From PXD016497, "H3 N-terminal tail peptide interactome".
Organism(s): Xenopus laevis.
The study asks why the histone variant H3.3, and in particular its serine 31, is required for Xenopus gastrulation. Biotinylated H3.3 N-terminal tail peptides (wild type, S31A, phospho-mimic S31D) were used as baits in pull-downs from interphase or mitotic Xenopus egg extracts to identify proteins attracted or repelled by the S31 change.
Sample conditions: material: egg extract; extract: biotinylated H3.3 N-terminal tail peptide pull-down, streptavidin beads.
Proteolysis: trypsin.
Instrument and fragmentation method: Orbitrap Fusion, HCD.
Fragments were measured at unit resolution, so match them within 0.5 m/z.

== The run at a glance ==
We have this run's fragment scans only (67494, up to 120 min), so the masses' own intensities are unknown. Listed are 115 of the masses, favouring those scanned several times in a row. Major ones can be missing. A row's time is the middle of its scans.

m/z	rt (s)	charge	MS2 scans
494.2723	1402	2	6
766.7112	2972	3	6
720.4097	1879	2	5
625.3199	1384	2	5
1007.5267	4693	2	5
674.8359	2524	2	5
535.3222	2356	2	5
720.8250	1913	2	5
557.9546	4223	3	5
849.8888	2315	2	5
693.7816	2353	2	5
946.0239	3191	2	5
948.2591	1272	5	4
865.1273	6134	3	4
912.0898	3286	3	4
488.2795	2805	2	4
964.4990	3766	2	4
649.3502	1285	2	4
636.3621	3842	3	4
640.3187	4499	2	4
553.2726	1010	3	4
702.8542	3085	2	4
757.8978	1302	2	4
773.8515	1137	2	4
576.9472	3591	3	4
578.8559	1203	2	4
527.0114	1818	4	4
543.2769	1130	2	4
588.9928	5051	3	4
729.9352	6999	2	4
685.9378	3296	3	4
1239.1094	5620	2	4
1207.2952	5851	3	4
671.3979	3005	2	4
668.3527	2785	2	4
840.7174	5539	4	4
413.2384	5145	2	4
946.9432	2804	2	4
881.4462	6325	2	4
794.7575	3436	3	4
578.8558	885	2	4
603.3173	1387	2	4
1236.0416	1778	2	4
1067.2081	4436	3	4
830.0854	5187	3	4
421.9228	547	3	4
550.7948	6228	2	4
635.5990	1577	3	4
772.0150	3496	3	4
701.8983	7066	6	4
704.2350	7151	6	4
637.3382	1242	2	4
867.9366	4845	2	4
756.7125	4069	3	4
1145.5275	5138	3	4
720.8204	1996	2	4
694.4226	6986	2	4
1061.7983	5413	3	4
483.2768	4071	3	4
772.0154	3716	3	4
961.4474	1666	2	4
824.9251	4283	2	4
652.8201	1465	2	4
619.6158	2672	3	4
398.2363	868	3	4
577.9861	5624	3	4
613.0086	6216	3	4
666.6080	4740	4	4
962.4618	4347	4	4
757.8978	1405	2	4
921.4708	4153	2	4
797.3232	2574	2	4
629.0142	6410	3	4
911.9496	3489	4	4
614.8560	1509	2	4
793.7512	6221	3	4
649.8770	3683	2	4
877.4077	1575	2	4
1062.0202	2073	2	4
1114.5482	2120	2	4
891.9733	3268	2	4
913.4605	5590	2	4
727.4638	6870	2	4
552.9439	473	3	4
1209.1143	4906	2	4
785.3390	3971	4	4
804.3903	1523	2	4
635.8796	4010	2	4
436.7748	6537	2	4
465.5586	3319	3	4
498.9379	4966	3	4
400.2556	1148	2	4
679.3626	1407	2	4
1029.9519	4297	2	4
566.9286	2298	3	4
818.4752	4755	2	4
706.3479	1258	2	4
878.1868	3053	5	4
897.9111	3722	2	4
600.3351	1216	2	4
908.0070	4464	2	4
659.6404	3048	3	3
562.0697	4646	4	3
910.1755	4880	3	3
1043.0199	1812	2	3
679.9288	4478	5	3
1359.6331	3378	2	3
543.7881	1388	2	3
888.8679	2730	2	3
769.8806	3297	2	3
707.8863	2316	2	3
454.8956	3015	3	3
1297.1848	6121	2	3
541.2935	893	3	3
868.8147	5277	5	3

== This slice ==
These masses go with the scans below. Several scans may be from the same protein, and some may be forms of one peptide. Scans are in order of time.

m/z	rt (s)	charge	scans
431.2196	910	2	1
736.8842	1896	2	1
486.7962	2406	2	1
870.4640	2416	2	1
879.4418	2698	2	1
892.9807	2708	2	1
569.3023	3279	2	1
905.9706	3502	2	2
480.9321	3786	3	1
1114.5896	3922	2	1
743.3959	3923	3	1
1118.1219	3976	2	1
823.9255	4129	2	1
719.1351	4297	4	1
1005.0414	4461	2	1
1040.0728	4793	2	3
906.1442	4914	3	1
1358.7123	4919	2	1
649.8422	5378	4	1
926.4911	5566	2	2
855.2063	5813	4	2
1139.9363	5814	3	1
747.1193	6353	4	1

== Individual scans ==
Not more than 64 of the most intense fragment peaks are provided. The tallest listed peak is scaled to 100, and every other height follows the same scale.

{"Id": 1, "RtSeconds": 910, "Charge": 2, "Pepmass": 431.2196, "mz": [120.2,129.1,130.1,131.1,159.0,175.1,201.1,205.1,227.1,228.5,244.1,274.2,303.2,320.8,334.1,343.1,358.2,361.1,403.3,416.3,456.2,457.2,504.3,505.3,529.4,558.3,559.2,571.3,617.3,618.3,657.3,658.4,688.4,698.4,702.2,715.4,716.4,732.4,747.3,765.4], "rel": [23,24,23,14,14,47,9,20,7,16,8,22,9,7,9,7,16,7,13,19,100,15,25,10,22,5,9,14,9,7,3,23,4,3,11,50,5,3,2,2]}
Rank 1: EDLTEVR
Confidence: fairly confident, 95%
Source protein: 60S acidic ribosomal protein P0 (rplp0.L, A0A974E0X9)
Identified fragments: [(175.1, "y1"), (274.2, "y2"), (403.3, "y3"), (504.3, "y4"), (617.3, "y5"), (732.4, "y6"), (358.2, "b3"), (715.4, "y6-NH3"), (227.1, "b2-H2O"), (505.3, "y4 M+1"), (716.4, "y6-NH3 M+1")]

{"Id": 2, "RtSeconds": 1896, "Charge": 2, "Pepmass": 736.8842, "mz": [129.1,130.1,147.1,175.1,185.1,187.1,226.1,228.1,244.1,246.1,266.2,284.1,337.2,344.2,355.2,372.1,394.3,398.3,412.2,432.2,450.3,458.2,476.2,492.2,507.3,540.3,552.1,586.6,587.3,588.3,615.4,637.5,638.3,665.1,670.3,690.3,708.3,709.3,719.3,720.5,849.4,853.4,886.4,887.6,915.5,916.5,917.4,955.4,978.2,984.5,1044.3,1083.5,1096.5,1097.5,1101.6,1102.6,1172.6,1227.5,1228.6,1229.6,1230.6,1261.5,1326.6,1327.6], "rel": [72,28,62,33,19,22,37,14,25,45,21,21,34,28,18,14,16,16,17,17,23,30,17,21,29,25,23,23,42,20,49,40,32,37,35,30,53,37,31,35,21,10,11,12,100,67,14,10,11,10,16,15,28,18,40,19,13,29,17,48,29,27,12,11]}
Rank 1: GSVGAGEPKCPLMVK
Confidence: confident, 99%
Source protein: Transthyretin (TTR, O46375, Bos taurus), a common contaminant
Identified fragments: [(147.1, "y1"), (246.1, "y2"), (587.3, "y5"), (690.3, "y6"), (915.5, "y8"), (458.2, "y8^2"), (1101.6, "y10"), (1172.6, "y11"), (1229.6, "y12"), (615.4, "y12^2"), (665.1, "y13^2"), (708.3, "y14^2"), (244.1, "b3"), (372.1, "b5"), (886.4, "b10"), (492.2, "b11^2"), (1096.5, "b12"), (1227.5, "b13"), (1326.6, "b14"), (129.1, "y1-H2O"), (228.1, "y2-H2O"), (1083.5, "y10-H2O"), (226.1, "b3-H2O"), (284.1, "b4-NH3"), (344.2, "a5"), (955.4, "a11"), (588.3, "y5 M+1"), (916.5, "y8 M+1"), (1097.5, "b12 M+1"), (1102.6, "y10 M+1"), (1228.6, "b13 M+1"), (1230.6, "y12 M+1"), (1327.6, "b14 M+1")]

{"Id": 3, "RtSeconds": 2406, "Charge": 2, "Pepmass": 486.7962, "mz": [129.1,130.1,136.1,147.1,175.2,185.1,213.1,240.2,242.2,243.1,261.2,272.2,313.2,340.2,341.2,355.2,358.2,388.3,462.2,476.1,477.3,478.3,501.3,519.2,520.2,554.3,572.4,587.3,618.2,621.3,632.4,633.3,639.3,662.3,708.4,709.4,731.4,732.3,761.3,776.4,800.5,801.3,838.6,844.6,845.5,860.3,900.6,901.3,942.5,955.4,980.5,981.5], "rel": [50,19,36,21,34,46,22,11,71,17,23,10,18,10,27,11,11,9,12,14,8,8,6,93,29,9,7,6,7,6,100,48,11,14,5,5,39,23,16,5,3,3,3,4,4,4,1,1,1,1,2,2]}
Rank 1: GALVLGSSLR
Confidence: confident, 98%
Source protein: glycogenin glucosyltransferase (gyg1.L, Q6DFG8)
Identified fragments: [(175.2, "y1"), (462.2, "y4"), (519.2, "y5"), (632.4, "y6"), (731.4, "y7"), (844.6, "y8"), (129.1, "b2"), (242.2, "b3"), (341.2, "b4"), (358.2, "y3-NH3"), (501.3, "y5-H2O"), (313.2, "a4"), (520.2, "y5 M+1"), (633.3, "y6 M+1"), (732.3, "y7 M+1")]

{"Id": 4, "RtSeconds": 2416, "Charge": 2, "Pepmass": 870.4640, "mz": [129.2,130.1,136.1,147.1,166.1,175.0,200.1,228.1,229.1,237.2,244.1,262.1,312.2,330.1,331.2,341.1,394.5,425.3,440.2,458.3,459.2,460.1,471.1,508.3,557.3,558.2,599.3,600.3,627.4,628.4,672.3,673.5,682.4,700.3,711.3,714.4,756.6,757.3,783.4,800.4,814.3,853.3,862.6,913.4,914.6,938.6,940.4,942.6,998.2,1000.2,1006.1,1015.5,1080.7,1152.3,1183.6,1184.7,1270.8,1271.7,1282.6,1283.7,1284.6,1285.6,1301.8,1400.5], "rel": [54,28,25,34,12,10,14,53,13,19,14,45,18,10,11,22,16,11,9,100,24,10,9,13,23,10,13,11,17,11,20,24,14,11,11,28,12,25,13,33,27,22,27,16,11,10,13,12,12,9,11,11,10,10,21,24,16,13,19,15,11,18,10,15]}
Rank 1: INLEDNQIKDVPVDK
Confidence: confident, 99%
Source protein: Leucine-rich repeat-containing protein 20 (lrrc20.L, A0A1L8FJW2)
Identified fragments: [(147.1, "y1"), (262.1, "y2"), (458.3, "y4"), (557.3, "y5"), (672.3, "y6"), (800.4, "y7"), (913.4, "y8"), (1270.8, "y11"), (700.3, "y12^2"), (228.1, "b2"), (341.1, "b3"), (940.4, "b8"), (1183.6, "b10"), (1282.6, "b11"), (129.2, "y1-H2O"), (244.1, "y2-H2O"), (440.2, "y4-H2O"), (783.4, "y7-NH3"), (200.1, "a2"), (459.2, "y4 M+1"), (558.2, "y5 M+1"), (914.6, "y8 M+1"), (1271.7, "y11 M+1"), (1283.7, "b11 M+1")]

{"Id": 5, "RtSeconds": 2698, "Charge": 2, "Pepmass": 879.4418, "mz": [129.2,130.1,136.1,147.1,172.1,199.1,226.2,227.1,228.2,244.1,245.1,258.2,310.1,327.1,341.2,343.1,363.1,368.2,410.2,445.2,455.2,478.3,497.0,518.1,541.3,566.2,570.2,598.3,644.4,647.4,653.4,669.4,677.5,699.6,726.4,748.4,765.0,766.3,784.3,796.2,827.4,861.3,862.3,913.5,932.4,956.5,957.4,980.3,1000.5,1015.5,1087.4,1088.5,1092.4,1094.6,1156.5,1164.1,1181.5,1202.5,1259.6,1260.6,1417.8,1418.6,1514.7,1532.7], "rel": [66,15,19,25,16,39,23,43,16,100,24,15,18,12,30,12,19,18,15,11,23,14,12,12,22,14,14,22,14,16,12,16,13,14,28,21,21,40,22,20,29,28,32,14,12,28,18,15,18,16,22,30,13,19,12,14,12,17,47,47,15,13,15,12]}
Rank 1: LLNGTGDMETGAGPTVPK
Confidence: confident, 99%
Source protein: GDT1 family protein (XELAEV_18005291mg, A0A974DWM6)
Identified fragments: [(147.1, "y1"), (244.1, "y2"), (343.1, "y3"), (541.3, "y5"), (598.3, "y6"), (669.4, "y7"), (726.4, "y8"), (827.4, "y9"), (956.5, "y10"), (1087.4, "y11"), (1202.5, "y12"), (1259.6, "y13"), (1417.8, "y15"), (766.3, "y16^2"), (227.1, "b2"), (341.2, "b3"), (1514.7, "b16"), (129.2, "y1-H2O"), (226.2, "y2-H2O"), (784.3, "b8-H2O"), (1015.5, "b10-NH3"), (199.1, "a2"), (957.4, "y10 M+1"), (1418.6, "y15 M+1")]

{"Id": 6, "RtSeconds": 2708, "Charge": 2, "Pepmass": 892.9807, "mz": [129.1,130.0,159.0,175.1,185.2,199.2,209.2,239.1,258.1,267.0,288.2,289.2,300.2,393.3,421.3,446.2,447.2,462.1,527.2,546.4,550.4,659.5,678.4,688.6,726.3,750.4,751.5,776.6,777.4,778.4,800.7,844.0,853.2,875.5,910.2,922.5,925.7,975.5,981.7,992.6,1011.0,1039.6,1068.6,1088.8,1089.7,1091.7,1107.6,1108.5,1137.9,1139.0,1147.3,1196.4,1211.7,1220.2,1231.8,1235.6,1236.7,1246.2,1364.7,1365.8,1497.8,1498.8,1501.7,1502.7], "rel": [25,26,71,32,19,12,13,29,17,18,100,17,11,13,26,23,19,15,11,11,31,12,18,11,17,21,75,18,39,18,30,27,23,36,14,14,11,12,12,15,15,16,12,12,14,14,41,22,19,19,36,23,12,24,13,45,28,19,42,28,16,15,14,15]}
Rank 1: ALVHEKDEITFVDLR
Confidence: confident, 99%
Source protein: Proteasome activator complex subunit 2 (psme2.L, Q6GLW2)
Identified fragments: [(175.1, "y1"), (288.2, "y2"), (750.4, "y6"), (992.6, "y8"), (1107.6, "y9"), (1235.6, "y10"), (1364.7, "y11"), (1501.7, "y12"), (751.5, "y12^2"), (800.7, "y13^2"), (185.2, "b2"), (421.3, "b4"), (550.4, "b5"), (678.4, "b6"), (922.5, "b8"), (1497.8, "b13"), (975.5, "y8-NH3"), (393.3, "a4"), (1108.5, "y9 M+1"), (1236.7, "y10 M+1"), (1498.8, "b13 M+1"), (1502.7, "y12 M+1")]

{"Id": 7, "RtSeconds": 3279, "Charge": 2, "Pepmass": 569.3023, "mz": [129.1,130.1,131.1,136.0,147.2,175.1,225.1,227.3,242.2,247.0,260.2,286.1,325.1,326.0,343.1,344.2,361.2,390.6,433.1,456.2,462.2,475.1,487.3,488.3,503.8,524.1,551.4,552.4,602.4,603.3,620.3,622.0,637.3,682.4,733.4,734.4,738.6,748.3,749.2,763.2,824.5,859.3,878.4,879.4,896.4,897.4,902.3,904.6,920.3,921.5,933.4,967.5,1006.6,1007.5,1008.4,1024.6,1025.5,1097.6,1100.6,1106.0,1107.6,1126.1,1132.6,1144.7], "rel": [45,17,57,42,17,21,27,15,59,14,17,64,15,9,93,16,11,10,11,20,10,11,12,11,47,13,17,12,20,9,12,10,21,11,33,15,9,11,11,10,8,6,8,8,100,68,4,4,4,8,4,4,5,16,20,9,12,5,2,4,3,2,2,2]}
Rank 1: IQYMDNLLK
Confidence: confident, 99%
Source protein: Proteasome activator complex subunit 2 (psme2.L, Q6GLW2)
Identified fragments: [(147.2, "y1"), (260.2, "y2"), (487.3, "y4"), (602.4, "y5"), (733.4, "y6"), (896.4, "y7"), (1024.6, "y8"), (242.2, "b2"), (878.4, "b7"), (129.1, "y1-H2O"), (1006.6, "y8-H2O"), (1007.5, "y8-NH3"), (503.8, "y8-H2O^2"), (225.1, "b2-NH3"), (748.3, "b6-NH3"), (136.0, "imm(Y)"), (603.3, "y5 M+1"), (734.4, "y6 M+1"), (897.4, "y7 M+1")]

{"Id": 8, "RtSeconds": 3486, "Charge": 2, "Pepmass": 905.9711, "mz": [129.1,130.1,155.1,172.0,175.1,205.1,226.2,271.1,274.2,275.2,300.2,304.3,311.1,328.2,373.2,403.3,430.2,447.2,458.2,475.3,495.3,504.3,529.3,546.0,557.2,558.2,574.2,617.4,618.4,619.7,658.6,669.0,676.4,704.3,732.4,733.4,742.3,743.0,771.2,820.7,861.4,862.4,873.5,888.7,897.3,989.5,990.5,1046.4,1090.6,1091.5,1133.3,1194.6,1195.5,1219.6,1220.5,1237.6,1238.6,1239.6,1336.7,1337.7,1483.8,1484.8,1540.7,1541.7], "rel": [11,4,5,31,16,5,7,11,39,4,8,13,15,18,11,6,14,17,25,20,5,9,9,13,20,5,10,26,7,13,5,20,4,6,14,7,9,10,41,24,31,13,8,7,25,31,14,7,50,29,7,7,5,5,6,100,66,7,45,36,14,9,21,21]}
Compared with scan 1, the neutral mass is about 949.50 Da heavier. Recurring here: that scan's y1, y2, y3, y4, y5 and y6.
Rank 1: GNVGFVFTKEDLTEVR
Confidence: confident, 99%
Source protein: 60S acidic ribosomal protein P0 (rplp0.L, A0A974E0X9)
Identified fragments: [(175.1, "y1"), (274.2, "y2"), (403.3, "y3"), (504.3, "y4"), (617.4, "y5"), (732.4, "y6"), (861.4, "y7"), (989.5, "y8"), (495.3, "y8^2"), (1090.6, "y9"), (546.0, "y9^2"), (1237.6, "y10"), (1336.7, "y11"), (669.0, "y11^2"), (1483.8, "y12"), (742.3, "y12^2"), (1540.7, "y13"), (771.2, "y13^2"), (820.7, "y14^2"), (172.0, "b2"), (271.1, "b3"), (328.2, "b4"), (475.3, "b5"), (574.2, "b6"), (1194.6, "b11"), (1219.6, "y10-H2O"), (1220.5, "y10-NH3"), (155.1, "b2-NH3"), (311.1, "b4-NH3"), (458.2, "b5-NH3"), (557.2, "b6-NH3"), (704.3, "b7-NH3"), (300.2, "a4"), (447.2, "a5"), (897.3, "precursor-H2O^2"), (558.2, "b6-NH3 M+1"), (618.4, "y5 M+1"), (862.4, "y7 M+1"), (990.5, "y8 M+1"), (1091.5, "y9 M+1"), (1195.5, "b11 M+1"), (1238.6, "y10 M+1"), (1337.7, "y11 M+1"), (1484.8, "y12 M+1"), (1541.7, "y13 M+1")]

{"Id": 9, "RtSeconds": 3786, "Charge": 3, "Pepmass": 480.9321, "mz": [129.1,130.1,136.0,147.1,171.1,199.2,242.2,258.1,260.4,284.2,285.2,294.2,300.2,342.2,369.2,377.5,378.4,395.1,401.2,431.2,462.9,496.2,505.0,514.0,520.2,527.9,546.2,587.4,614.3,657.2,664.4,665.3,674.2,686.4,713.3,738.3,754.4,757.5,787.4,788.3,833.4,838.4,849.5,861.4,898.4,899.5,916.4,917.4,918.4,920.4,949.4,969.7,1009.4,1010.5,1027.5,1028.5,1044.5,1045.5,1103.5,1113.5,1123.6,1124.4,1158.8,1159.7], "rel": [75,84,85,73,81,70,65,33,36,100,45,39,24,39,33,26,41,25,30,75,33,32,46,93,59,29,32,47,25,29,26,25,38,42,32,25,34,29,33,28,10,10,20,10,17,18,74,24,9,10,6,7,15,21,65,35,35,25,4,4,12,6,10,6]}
Rank 1: LGLIQELQDFHK
Confidence: confident, 99%
Source protein: tRNA dimethylallyltransferase (trit1.L, A0A1L8HFZ0)
Identified fragments: [(147.1, "y1"), (431.2, "y3"), (546.2, "y4"), (674.2, "y5"), (787.4, "y6"), (916.4, "y7"), (1044.5, "y8"), (664.4, "y11^2"), (171.1, "b2"), (1010.5, "b9"), (129.1, "y1-H2O"), (657.2, "y5-NH3"), (898.4, "y7-H2O"), (284.2, "b3 or y2"), (917.4, "y7 M+1"), (1045.5, "y8 M+1")]

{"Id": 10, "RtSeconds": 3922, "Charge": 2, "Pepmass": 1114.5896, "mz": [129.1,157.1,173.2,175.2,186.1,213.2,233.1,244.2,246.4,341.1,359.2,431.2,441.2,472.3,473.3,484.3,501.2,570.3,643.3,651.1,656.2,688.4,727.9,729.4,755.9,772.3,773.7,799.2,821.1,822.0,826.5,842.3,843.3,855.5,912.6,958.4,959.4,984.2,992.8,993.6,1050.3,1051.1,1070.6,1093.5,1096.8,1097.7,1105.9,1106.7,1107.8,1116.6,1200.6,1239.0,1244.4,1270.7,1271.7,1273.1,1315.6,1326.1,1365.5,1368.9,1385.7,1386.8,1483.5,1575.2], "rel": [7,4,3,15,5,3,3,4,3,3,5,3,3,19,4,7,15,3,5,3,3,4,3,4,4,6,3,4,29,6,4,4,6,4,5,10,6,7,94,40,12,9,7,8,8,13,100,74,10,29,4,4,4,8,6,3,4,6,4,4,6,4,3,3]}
Rank 1: EDLTEVRDMLLANKVPASAR
Confidence: confident, 99%
Source protein: 60S acidic ribosomal protein P0 (rplp0.L, A0A974E0X9)
Identified fragments: [(175.2, "y1"), (501.2, "y5"), (842.3, "y8"), (1270.7, "y12"), (1385.7, "y13"), (821.1, "y15^2"), (992.8, "y18^2"), (1050.3, "y19^2"), (843.3, "b7"), (958.4, "b8"), (1315.6, "b11"), (157.1, "y1-H2O"), (484.3, "y5-NH3"), (441.2, "b4-H2O"), (826.5, "b7-NH3"), (431.2, "a4"), (1105.9, "precursor-H2O^2"), (959.4, "b8 M+1"), (1271.7, "y12 M+1")]

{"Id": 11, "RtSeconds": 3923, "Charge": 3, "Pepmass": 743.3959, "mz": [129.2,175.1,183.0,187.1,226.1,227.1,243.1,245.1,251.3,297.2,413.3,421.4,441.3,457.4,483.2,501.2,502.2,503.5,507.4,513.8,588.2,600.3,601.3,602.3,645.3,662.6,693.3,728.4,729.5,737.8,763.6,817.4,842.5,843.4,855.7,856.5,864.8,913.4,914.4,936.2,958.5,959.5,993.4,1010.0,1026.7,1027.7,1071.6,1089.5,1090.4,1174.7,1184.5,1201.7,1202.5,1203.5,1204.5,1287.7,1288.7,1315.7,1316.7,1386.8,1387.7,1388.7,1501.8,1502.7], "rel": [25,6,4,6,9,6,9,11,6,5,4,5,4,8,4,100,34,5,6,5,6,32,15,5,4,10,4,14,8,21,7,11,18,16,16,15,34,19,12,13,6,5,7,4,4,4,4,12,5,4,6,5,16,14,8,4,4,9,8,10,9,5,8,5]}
Same neutral mass as scan 10, at another charge and at about the same time. Recurring here: scan 10's b8, b11, y1, y5 and y8.
Rank 1: EDLTEVRDMLLANKVPASAR
Confidence: confident, 99%
Source protein: 60S acidic ribosomal protein P0 (rplp0.L, A0A974E0X9)
Identified fragments: [(175.1, "y1"), (501.2, "y5"), (251.3, "y5^2"), (600.3, "y6"), (728.4, "y7"), (842.5, "y8"), (457.4, "y9^2"), (1026.7, "y10"), (513.8, "y10^2"), (693.3, "y13^2"), (936.2, "y17^2"), (245.1, "b2"), (588.2, "b5"), (958.5, "b8"), (1089.5, "b9"), (1202.5, "b10"), (1315.7, "b11"), (1386.8, "b12"), (864.8, "b15^2"), (483.2, "y5-H2O"), (441.3, "b4-H2O"), (1071.6, "b9-H2O"), (1184.5, "b10-H2O"), (855.7, "b15-H2O^2"), (913.4, "y9 or b16^2"), (737.8, "precursor-H2O^3"), (502.2, "y5 M+1"), (601.3, "y6 M+1"), (729.5, "y7 M+1"), (1090.4, "b9 M+1"), (1203.5, "b10 M+1"), (1316.7, "b11 M+1"), (1387.7, "b12 M+1")]

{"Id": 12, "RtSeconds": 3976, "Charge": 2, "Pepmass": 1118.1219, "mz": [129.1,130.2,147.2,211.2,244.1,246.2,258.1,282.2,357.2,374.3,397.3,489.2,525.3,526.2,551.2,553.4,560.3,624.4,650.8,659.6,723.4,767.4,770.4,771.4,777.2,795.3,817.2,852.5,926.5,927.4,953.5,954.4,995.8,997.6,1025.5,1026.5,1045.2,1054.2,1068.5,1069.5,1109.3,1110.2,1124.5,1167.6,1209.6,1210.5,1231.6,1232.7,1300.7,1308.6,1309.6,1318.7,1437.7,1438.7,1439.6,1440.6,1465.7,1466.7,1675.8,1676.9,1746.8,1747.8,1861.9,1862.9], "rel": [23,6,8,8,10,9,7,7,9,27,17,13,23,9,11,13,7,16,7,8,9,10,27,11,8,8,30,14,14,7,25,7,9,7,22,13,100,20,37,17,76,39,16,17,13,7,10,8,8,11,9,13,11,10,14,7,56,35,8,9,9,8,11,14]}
Rank 1: RVLAIAVETDYSFPLADKVK
Confidence: confident, 99%
Source protein: 60S acidic ribosomal protein P0 (rplp0.L, A0A974E0X9)
Identified fragments: [(147.2, "y1"), (246.2, "y2"), (374.3, "y3"), (489.2, "y4"), (560.3, "y5"), (770.4, "y7"), (1167.6, "y10"), (553.4, "b5"), (624.4, "b6"), (723.4, "b7"), (852.5, "b8"), (953.5, "b9"), (1068.5, "b10"), (1231.6, "b11"), (1318.7, "b12"), (1465.7, "b13"), (1675.8, "b15"), (1746.8, "b16"), (1861.9, "b17"), (995.8, "b18^2"), (1045.2, "b19^2"), (357.2, "y3-NH3"), (1300.7, "b12-H2O"), (525.3, "a5"), (1437.7, "a13"), (129.1, "a1 or y1-H2O"), (1109.3, "precursor-H2O^2"), (771.4, "y7 M+1"), (954.4, "b9 M+1"), (1069.5, "b10 M+1"), (1232.7, "b11 M+1"), (1466.7, "b13 M+1"), (1676.9, "b15 M+1"), (1747.8, "b16 M+1"), (1862.9, "b17 M+1")]

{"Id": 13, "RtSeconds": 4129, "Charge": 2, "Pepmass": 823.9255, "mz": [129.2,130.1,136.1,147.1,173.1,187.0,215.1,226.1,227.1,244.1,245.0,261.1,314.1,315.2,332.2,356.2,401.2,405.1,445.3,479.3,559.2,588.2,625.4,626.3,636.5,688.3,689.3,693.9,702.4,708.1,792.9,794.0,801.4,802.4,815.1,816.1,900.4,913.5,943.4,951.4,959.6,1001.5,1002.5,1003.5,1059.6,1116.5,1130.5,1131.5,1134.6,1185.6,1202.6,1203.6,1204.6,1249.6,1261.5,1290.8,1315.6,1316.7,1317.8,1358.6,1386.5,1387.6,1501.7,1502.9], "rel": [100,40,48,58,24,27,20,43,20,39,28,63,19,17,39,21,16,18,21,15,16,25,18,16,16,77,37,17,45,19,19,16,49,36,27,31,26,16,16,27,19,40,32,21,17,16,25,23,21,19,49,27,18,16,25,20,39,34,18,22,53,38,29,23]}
Against scan 10, the neutral mass is about 581.33 Da lighter. The peaks in common include scan 10's b11. Moved by the same mass, divided by the ion's charge: scan 10's y8 to 261.1 (y2 here), y18^2 to 702.4 (y12^2 here).
Rank 1: EDLTEVRDMLLANK
Confidence: confident, 99%
Source protein: 60S acidic ribosomal protein P0 (rplp0.L, A0A974E0X9)
Identified fragments: [(147.1, "y1"), (261.1, "y2"), (332.2, "y3"), (445.3, "y4"), (1059.6, "y9"), (702.4, "y12^2"), (245.0, "b2"), (588.2, "b5"), (1202.6, "b10"), (1315.6, "b11"), (1386.5, "b12"), (693.9, "b12^2"), (244.1, "y2-NH3"), (314.1, "y3-H2O"), (943.4, "y8-NH3"), (636.5, "y11-H2O^2"), (1185.6, "b10-NH3"), (1358.6, "a12"), (815.1, "precursor-H2O^2"), (1203.6, "b10 M+1"), (1316.7, "b11 M+1"), (1387.6, "b12 M+1")]

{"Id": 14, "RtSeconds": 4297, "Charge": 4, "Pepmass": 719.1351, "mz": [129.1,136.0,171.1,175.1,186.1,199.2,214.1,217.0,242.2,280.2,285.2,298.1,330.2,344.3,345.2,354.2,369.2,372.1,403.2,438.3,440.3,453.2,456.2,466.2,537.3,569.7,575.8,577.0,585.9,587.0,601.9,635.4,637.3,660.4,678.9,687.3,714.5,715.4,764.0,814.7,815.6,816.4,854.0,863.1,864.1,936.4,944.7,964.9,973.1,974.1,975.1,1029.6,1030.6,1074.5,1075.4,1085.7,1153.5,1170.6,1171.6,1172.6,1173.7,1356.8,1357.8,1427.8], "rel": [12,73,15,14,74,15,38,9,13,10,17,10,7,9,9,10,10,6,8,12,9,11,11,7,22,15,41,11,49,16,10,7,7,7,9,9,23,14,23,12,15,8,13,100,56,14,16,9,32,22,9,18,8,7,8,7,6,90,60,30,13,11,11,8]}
Rank 1: NVASVCLQIGYPTVASVPHSVINGYKR with an M+1 precursor
Confidence: confident, 99%
Source protein: 60S acidic ribosomal protein P0 (rplp0.L, A0A974E0X9)
Identified fragments: [(175.1, "y1"), (466.2, "y3"), (637.3, "y5"), (936.4, "y8"), (1170.6, "y10"), (585.9, "y10^2"), (635.4, "y11^2"), (1356.8, "y12"), (678.9, "y12^2"), (1427.8, "y13"), (764.0, "y14^2"), (814.7, "y15^2"), (863.1, "y16^2"), (575.8, "y16^3"), (944.7, "y17^2"), (973.1, "y18^2"), (1029.6, "y19^2"), (214.1, "b2"), (285.2, "b3"), (372.1, "b4"), (687.3, "b7"), (1153.5, "y10-NH3"), (854.0, "y16-H2O^2"), (354.2, "b4-H2O"), (453.2, "b5-H2O"), (186.1, "a2"), (344.3, "b7^2 or a4"), (136.0, "imm(Y)"), (1171.6, "y10 M+1"), (1357.8, "y12 M+1")]

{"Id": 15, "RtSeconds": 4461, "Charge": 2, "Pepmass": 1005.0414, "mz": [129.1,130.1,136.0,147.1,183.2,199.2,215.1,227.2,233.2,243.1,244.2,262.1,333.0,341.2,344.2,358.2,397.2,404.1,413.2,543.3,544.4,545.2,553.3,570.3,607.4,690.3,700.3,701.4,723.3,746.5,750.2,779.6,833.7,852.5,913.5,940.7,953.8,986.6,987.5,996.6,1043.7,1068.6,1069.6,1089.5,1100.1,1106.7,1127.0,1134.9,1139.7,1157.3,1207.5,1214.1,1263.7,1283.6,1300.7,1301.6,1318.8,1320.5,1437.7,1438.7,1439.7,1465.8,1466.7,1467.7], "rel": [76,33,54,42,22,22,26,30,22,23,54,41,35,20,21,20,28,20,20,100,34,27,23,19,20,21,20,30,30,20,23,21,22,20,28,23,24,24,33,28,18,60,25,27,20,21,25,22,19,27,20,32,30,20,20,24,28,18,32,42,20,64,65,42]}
Rank 1: RVLAIAVETDYSFPLADK with an M+1 precursor
Confidence: confident, 99%
Source protein: 60S acidic ribosomal protein P0 (rplp0.L, A0A974E0X9)
Identified fragments: [(147.1, "y1"), (262.1, "y2"), (333.0, "y3"), (543.3, "y5"), (690.3, "y6"), (553.3, "b5"), (852.5, "b8"), (1068.6, "b10"), (1465.8, "b13"), (607.4, "b6-NH3"), (1300.7, "b12-H2O"), (1301.6, "b12-NH3"), (129.1, "a1"), (341.2, "a3"), (136.0, "imm(Y)"), (544.4, "y5 M+1"), (1069.6, "b10 M+1"), (1466.7, "b13 M+1")]

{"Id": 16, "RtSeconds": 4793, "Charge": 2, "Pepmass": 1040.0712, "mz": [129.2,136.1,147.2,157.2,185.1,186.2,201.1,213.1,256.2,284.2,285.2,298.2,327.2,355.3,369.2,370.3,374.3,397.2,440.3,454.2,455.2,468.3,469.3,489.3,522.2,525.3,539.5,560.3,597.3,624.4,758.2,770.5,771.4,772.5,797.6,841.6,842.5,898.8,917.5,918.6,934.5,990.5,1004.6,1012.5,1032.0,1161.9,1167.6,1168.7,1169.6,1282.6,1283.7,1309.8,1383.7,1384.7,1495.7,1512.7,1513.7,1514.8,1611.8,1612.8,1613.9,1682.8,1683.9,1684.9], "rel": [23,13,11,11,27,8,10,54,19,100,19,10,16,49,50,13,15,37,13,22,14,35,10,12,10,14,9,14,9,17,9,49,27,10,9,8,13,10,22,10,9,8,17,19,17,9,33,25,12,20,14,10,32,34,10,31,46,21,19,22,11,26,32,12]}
Against scan 12, the neutral mass is about 156.10 Da lighter. Recurring here: that scan's y1, y3, y4, y5, y7 and y10. Shifted by that mass: that scan's b5 to 397.2 (b4 here), b6 to 468.3 (b5 here), b13 to 1309.8 (b12 here).
Rank 1: VLAIAVETDYSFPLADKVK
Confidence: confident, 99%
Source protein: 60S acidic ribosomal protein P0 (rplp0.L, A0A974E0X9)
Identified fragments: [(147.2, "y1"), (374.3, "y3"), (489.3, "y4"), (560.3, "y5"), (770.5, "y7"), (917.5, "y8"), (1004.6, "y9"), (1167.6, "y10"), (1282.6, "y11"), (1383.7, "y12"), (1512.7, "y13"), (1611.8, "y14"), (1682.8, "y15"), (934.5, "y17^2"), (990.5, "y18^2"), (213.1, "b2"), (284.2, "b3"), (397.2, "b4"), (468.3, "b5"), (1309.8, "b12"), (129.2, "y1-H2O"), (1495.7, "y13-NH3"), (185.1, "a2"), (256.2, "a3"), (369.2, "a4"), (440.3, "a5"), (797.6, "b8 or y14-H2O^2"), (136.1, "imm(Y)"), (469.3, "b5 M+1"), (771.4, "y7 M+1"), (918.6, "y8 M+1"), (1168.7, "y10 M+1"), (1283.7, "y11 M+1"), (1384.7, "y12 M+1"), (1612.8, "y14 M+1"), (1683.9, "y15 M+1")]

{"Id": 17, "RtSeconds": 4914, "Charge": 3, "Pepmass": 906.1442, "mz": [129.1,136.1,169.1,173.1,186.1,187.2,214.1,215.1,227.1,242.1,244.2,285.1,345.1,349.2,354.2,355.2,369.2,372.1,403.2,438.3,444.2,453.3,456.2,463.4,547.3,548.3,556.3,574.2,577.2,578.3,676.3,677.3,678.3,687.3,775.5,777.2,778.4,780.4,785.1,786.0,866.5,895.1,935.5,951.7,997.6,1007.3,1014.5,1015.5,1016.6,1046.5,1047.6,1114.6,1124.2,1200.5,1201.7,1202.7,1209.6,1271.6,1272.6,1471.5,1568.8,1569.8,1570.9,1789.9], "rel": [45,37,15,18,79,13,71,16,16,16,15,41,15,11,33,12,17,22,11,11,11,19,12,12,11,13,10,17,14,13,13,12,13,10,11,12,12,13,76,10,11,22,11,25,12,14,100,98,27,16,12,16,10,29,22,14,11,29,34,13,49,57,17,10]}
Rank 1: NVASVCLQIGYPTVASVPHSVINGYK
Confidence: confident, 99%
Source protein: 60S acidic ribosomal protein P0 (rplp0.L, A0A974E0X9)
Identified fragments: [(780.4, "y7"), (1014.5, "y9"), (1200.5, "y11"), (1271.6, "y12"), (1568.8, "y15"), (785.1, "y15^2"), (866.5, "y16^2"), (895.1, "y17^2"), (951.7, "y18^2"), (214.1, "b2"), (285.1, "b3"), (372.1, "b4"), (574.2, "b6"), (687.3, "b7"), (129.1, "y1-H2O"), (349.2, "y3-H2O"), (577.2, "y5-NH3"), (676.3, "y6-NH3"), (1114.6, "y21-H2O^2"), (354.2, "b4-H2O"), (453.3, "b5-H2O"), (186.1, "a2"), (136.1, "imm(Y)"), (1201.7, "y11 M+1"), (1569.8, "y15 M+1")]

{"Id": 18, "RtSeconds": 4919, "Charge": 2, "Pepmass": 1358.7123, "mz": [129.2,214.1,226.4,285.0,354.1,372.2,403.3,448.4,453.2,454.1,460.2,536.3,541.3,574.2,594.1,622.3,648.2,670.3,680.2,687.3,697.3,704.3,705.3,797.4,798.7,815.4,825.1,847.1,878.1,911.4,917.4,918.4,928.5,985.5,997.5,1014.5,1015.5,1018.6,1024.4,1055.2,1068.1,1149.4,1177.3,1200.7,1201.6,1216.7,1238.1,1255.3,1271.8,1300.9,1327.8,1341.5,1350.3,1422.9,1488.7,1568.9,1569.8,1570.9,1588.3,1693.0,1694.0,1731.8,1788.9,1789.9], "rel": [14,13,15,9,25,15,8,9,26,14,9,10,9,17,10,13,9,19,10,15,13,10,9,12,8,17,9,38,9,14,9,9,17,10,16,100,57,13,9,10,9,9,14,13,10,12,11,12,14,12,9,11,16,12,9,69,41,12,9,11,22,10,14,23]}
The same neutral mass as scan 17, in a different charge state and at about the same time. The peaks in common include that scan's b2, b3, b4, b6, b7, y9, y11 and y15.
Rank 1: NVASVCLQIGYPTVASVPHSVINGYK
Confidence: confident, 99%
Source protein: 60S acidic ribosomal protein P0 (rplp0.L, A0A974E0X9)
Identified fragments: [(917.4, "y8"), (1014.5, "y9"), (1200.7, "y11"), (1568.9, "y15"), (1731.8, "y16"), (1788.9, "y17"), (1216.7, "y23^2"), (214.1, "b2"), (285.0, "b3"), (372.2, "b4"), (574.2, "b6"), (687.3, "b7"), (815.4, "b8"), (928.5, "b9"), (985.5, "b10"), (129.2, "y1-H2O"), (997.5, "y9-NH3"), (354.1, "b4-H2O"), (453.2, "b5-H2O"), (670.3, "b7-NH3"), (797.4, "b8-H2O"), (911.4, "b9-NH3"), (1488.7, "a15"), (1015.5, "y9 M+1"), (1201.6, "y11 M+1"), (1569.8, "y15 M+1")]

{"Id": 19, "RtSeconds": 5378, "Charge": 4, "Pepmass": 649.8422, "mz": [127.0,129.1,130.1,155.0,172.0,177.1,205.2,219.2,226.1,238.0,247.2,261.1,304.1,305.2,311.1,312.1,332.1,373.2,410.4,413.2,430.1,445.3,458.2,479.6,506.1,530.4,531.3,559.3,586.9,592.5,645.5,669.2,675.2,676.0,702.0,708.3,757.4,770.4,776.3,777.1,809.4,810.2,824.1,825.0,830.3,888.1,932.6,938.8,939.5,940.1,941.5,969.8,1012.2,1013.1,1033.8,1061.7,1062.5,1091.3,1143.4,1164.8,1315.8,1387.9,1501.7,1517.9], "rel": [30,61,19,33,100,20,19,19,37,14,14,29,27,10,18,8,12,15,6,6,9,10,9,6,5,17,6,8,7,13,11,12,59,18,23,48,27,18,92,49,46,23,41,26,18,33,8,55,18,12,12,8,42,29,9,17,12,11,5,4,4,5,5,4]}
Relative to scan 8, the neutral mass is about 785.41 Da heavier. Shared peaks include scan 8's b2. Shifted by that mass, divided by the ion's charge: that scan's y6 to 1517.9 (y13 here), y8^2 to 888.1 (y15^2 here), y9^2 to 938.8 (y16^2 here).
Rank 1: GNVGFVFTKEDLTEVRDMLLANK
Confidence: confident, 99%
Source protein: 60S acidic ribosomal protein P0 (rplp0.L, A0A974E0X9)
Identified fragments: [(261.1, "y2"), (332.1, "y3"), (445.3, "y4"), (530.4, "y9^2"), (702.0, "y12^2"), (1517.9, "y13"), (824.1, "y14^2"), (888.1, "y15^2"), (938.8, "y16^2"), (1012.2, "y17^2"), (675.2, "y17^3"), (708.3, "y18^3"), (757.4, "y19^3"), (776.3, "y20^3"), (809.4, "y21^3"), (172.0, "b2"), (129.1, "y1-H2O"), (155.0, "b2-NH3"), (311.1, "b4-NH3"), (458.2, "b5-NH3"), (932.6, "b9-H2O"), (810.2, "b15-H2O^2"), (592.5, "y15^3 or b16-H2O^3"), (1061.7, "y18^2 or b10-H2O")]

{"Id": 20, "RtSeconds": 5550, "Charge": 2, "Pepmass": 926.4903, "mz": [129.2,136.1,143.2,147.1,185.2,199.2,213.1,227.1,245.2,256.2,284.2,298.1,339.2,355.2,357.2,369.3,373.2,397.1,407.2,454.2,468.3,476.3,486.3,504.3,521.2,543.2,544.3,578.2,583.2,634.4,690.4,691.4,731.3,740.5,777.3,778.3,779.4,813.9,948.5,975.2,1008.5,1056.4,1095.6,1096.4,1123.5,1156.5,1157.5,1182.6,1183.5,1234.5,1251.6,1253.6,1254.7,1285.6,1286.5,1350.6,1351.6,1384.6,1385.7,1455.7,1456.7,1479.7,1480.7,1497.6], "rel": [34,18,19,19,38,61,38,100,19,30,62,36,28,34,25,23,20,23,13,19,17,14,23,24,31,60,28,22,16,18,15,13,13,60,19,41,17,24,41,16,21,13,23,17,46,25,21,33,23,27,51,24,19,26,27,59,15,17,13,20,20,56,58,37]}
Relative to scan 16, the neutral mass is about 227.16 Da lighter. Shared peaks include that scan's b2, b3, b4, b5 and y1. Shifted by that mass: scan 16's y7 to 543.2 (y5 here), y8 to 690.4 (y6 here), y9 to 777.3 (y7 here), y12 to 1156.5 (y10 here), y13 to 1285.6 (y11 here).
Rank 1: VLAIAVETDYSFPLADK
Confidence: confident, 99%
Source protein: 60S acidic ribosomal protein P0 (rplp0.L, A0A974E0X9)
Identified fragments: [(147.1, "y1"), (543.2, "y5"), (690.4, "y6"), (777.3, "y7"), (1156.5, "y10"), (1285.6, "y11"), (1384.6, "y12"), (1455.7, "y13"), (213.1, "b2"), (284.2, "b3"), (397.1, "b4"), (468.3, "b5"), (129.2, "y1-H2O"), (634.4, "y11-H2O^2"), (185.2, "a2"), (256.2, "a3"), (369.3, "a4"), (136.1, "imm(Y)"), (544.3, "y5 M+1"), (1157.5, "y10 M+1"), (1385.7, "y12 M+1"), (1456.7, "y13 M+1")]

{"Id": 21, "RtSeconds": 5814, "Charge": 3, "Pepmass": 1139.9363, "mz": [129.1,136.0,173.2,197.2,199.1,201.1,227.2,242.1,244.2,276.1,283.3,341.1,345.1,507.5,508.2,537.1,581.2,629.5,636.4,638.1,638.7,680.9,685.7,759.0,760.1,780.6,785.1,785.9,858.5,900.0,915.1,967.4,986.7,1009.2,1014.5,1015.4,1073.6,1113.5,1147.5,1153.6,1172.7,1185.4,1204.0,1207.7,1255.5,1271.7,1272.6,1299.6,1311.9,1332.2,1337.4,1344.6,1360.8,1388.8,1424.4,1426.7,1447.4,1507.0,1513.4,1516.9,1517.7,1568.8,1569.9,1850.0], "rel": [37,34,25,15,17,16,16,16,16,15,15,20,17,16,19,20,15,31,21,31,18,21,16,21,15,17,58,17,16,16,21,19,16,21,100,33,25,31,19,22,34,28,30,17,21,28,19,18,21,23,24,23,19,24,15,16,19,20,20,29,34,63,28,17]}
Compared with scan 17, this peptide measures about 701.38 Da heavier. Shared peaks include that scan's y7, y9, y12, y15 and y15^2. Moved by the same mass: scan 17's b3 to 986.7 (b9 here), b4 to 1073.6 (b10 here), b7 to 1388.8 (b13 here).
Rank 1: FLEGVRNVASVCLQIGYPTVASVPHSVINGYK
Confidence: fairly confident, 90%
Source protein: 60S acidic ribosomal protein P0 (rplp0.L, A0A974E0X9)
Identified fragments: [(780.6, "y7"), (1014.5, "y9"), (1113.5, "y10"), (1271.7, "y12"), (636.4, "y12^2"), (1568.8, "y15"), (785.1, "y15^2"), (986.7, "b9"), (1073.6, "b10"), (1172.7, "b11"), (638.7, "b12^2"), (1388.8, "b13"), (1516.9, "b14"), (759.0, "b14^2"), (1850.0, "b17"), (129.1, "y1-H2O"), (1207.7, "y23-H2O^2"), (1360.8, "a13"), (1517.7, "b29-H2O^2 or b29-NH3^2"), (136.0, "imm(Y)"), (1015.4, "y9 M+1"), (1272.6, "y12 M+1"), (1569.9, "y15 M+1")]

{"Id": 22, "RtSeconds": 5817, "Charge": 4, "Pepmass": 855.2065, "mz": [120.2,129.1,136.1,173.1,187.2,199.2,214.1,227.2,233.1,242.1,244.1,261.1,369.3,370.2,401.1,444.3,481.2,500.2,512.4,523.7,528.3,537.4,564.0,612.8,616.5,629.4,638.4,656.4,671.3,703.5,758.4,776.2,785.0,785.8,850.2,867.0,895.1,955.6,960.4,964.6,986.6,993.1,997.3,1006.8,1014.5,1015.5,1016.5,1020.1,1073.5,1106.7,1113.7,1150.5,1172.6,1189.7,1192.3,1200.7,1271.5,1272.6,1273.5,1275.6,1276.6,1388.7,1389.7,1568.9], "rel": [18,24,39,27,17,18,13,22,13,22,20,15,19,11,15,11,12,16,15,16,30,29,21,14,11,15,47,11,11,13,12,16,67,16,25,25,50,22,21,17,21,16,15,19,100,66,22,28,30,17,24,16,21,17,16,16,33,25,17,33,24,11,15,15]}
The same neutral mass as scan 21, at another charge and at about the same time. Recurring here: that scan's b11, b12^2, b13, y9, y10, y12, y15 and y15^2.
Rank 1: FLEGVRNVASVCLQIGYPTVASVPHSVINGYK
Confidence: fairly confident, 90%
Source protein: 60S acidic ribosomal protein P0 (rplp0.L, A0A974E0X9)
Identified fragments: [(481.2, "y4"), (1014.5, "y9"), (1113.7, "y10"), (1200.7, "y11"), (1271.5, "y12"), (1568.9, "y15"), (785.0, "y15^2"), (895.1, "y17^2"), (261.1, "b2"), (986.6, "b9"), (1073.5, "b10"), (537.4, "b10^2"), (1172.6, "b11"), (1275.6, "b12"), (638.4, "b12^2"), (1388.7, "b13"), (129.1, "y1-H2O"), (233.1, "a2"), (528.3, "b5-H2O or b10-H2O^2"), (136.1, "imm(Y)"), (1272.6, "y12 M+1"), (1276.6, "b12 M+1")]

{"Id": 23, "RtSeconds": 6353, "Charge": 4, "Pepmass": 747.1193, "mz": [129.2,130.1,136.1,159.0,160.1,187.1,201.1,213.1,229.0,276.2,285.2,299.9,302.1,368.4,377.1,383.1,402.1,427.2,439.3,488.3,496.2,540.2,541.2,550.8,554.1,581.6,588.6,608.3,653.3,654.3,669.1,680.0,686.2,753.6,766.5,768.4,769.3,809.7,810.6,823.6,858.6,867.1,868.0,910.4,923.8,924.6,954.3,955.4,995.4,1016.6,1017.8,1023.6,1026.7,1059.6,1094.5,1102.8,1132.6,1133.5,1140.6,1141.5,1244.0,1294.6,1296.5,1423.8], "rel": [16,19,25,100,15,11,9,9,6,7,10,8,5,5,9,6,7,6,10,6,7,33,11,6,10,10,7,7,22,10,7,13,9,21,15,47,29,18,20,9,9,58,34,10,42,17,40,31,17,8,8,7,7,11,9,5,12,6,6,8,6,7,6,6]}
Rank 1: SDVHDQTLVHPEFLNLWWDIYTTR
Confidence: confident, 99%
Source protein: glycogenin glucosyltransferase (gyg1.L, Q6DFG8)
Identified fragments: [(276.2, "y2"), (377.1, "y3"), (540.2, "y4"), (653.3, "y5"), (768.4, "y6"), (954.3, "y7"), (1140.6, "y8"), (302.1, "b3"), (439.3, "b4"), (554.1, "b5"), (995.4, "b9"), (1132.6, "b10"), (680.0, "b12^2"), (753.6, "b13^2"), (809.7, "b14^2"), (867.1, "b15^2"), (923.8, "b16^2"), (1016.6, "b17^2"), (136.1, "imm(Y)"), (159.0, "imm(W)"), (541.2, "y4 M+1"), (654.3, "y5 M+1"), (769.3, "y6 M+1"), (955.4, "y7 M+1"), (1133.5, "b10 M+1")]

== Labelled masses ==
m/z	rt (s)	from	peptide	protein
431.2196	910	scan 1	EDLTEVR	rplp0.L
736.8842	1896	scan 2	GSVGAGEPKCPLMVK	TTR of Bos taurus, a contaminant
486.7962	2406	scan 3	GALVLGSSLR	gyg1.L
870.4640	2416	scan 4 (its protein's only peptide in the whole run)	INLEDNQIKDVPVDK	lrrc20.L (rests on one peptide)
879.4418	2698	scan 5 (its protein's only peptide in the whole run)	LLNGTGDMETGAGPTVPK	GDT1 family protein (A0A974DWM6) (rests on one peptide)
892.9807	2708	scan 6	ALVHEKDEITFVDLR	psme2.L
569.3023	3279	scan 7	IQYMDNLLK	psme2.L
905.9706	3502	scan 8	GNVGFVFTKEDLTEVR	rplp0.L
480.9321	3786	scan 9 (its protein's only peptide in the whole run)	LGLIQELQDFHK	trit1.L (rests on one peptide)
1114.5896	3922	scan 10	EDLTEVRDMLLANKVPASAR	rplp0.L
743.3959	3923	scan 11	EDLTEVRDMLLANKVPASAR	rplp0.L
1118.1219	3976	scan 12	RVLAIAVETDYSFPLADKVK	rplp0.L
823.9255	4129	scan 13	EDLTEVRDMLLANK	rplp0.L
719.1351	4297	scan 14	NVASVCLQIGYPTVASVPHSVINGYKR with an M+1 precursor	rplp0.L
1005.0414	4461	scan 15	RVLAIAVETDYSFPLADK with an M+1 precursor	rplp0.L
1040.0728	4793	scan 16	VLAIAVETDYSFPLADKVK	rplp0.L
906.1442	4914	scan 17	NVASVCLQIGYPTVASVPHSVINGYK	rplp0.L
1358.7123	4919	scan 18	NVASVCLQIGYPTVASVPHSVINGYK	rplp0.L
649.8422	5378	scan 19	GNVGFVFTKEDLTEVRDMLLANK	rplp0.L
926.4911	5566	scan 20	VLAIAVETDYSFPLADK	rplp0.L
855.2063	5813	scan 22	FLEGVRNVASVCLQIGYPTVASVPHSVINGYK	rplp0.L
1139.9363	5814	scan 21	FLEGVRNVASVCLQIGYPTVASVPHSVINGYK	rplp0.L
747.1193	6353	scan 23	SDVHDQTLVHPEFLNLWWDIYTTR	gyg1.L

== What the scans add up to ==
- Scans 1, 8, 10, 11, 12, 13, 14, 15, 16, 17, 18, 19, 20, 21 and 22: 12 peptides of 60S acidic ribosomal protein P0 (rplp0.L, A0A974E0X9). These scans cover residues 84-112 and 215-266 of its 314 residues.
- Scans 3 and 23: 2 peptides of glycogenin glucosyltransferase (gyg1.L, Q6DFG8). These scans cover residues 19-28 and 234-257 of its 332 residues.
- Scans 6 and 7: 2 peptides of Proteasome activator complex subunit 2 (psme2.L, Q6GLW2). These scans cover residues 40-48 and 192-206 of its 242 residues.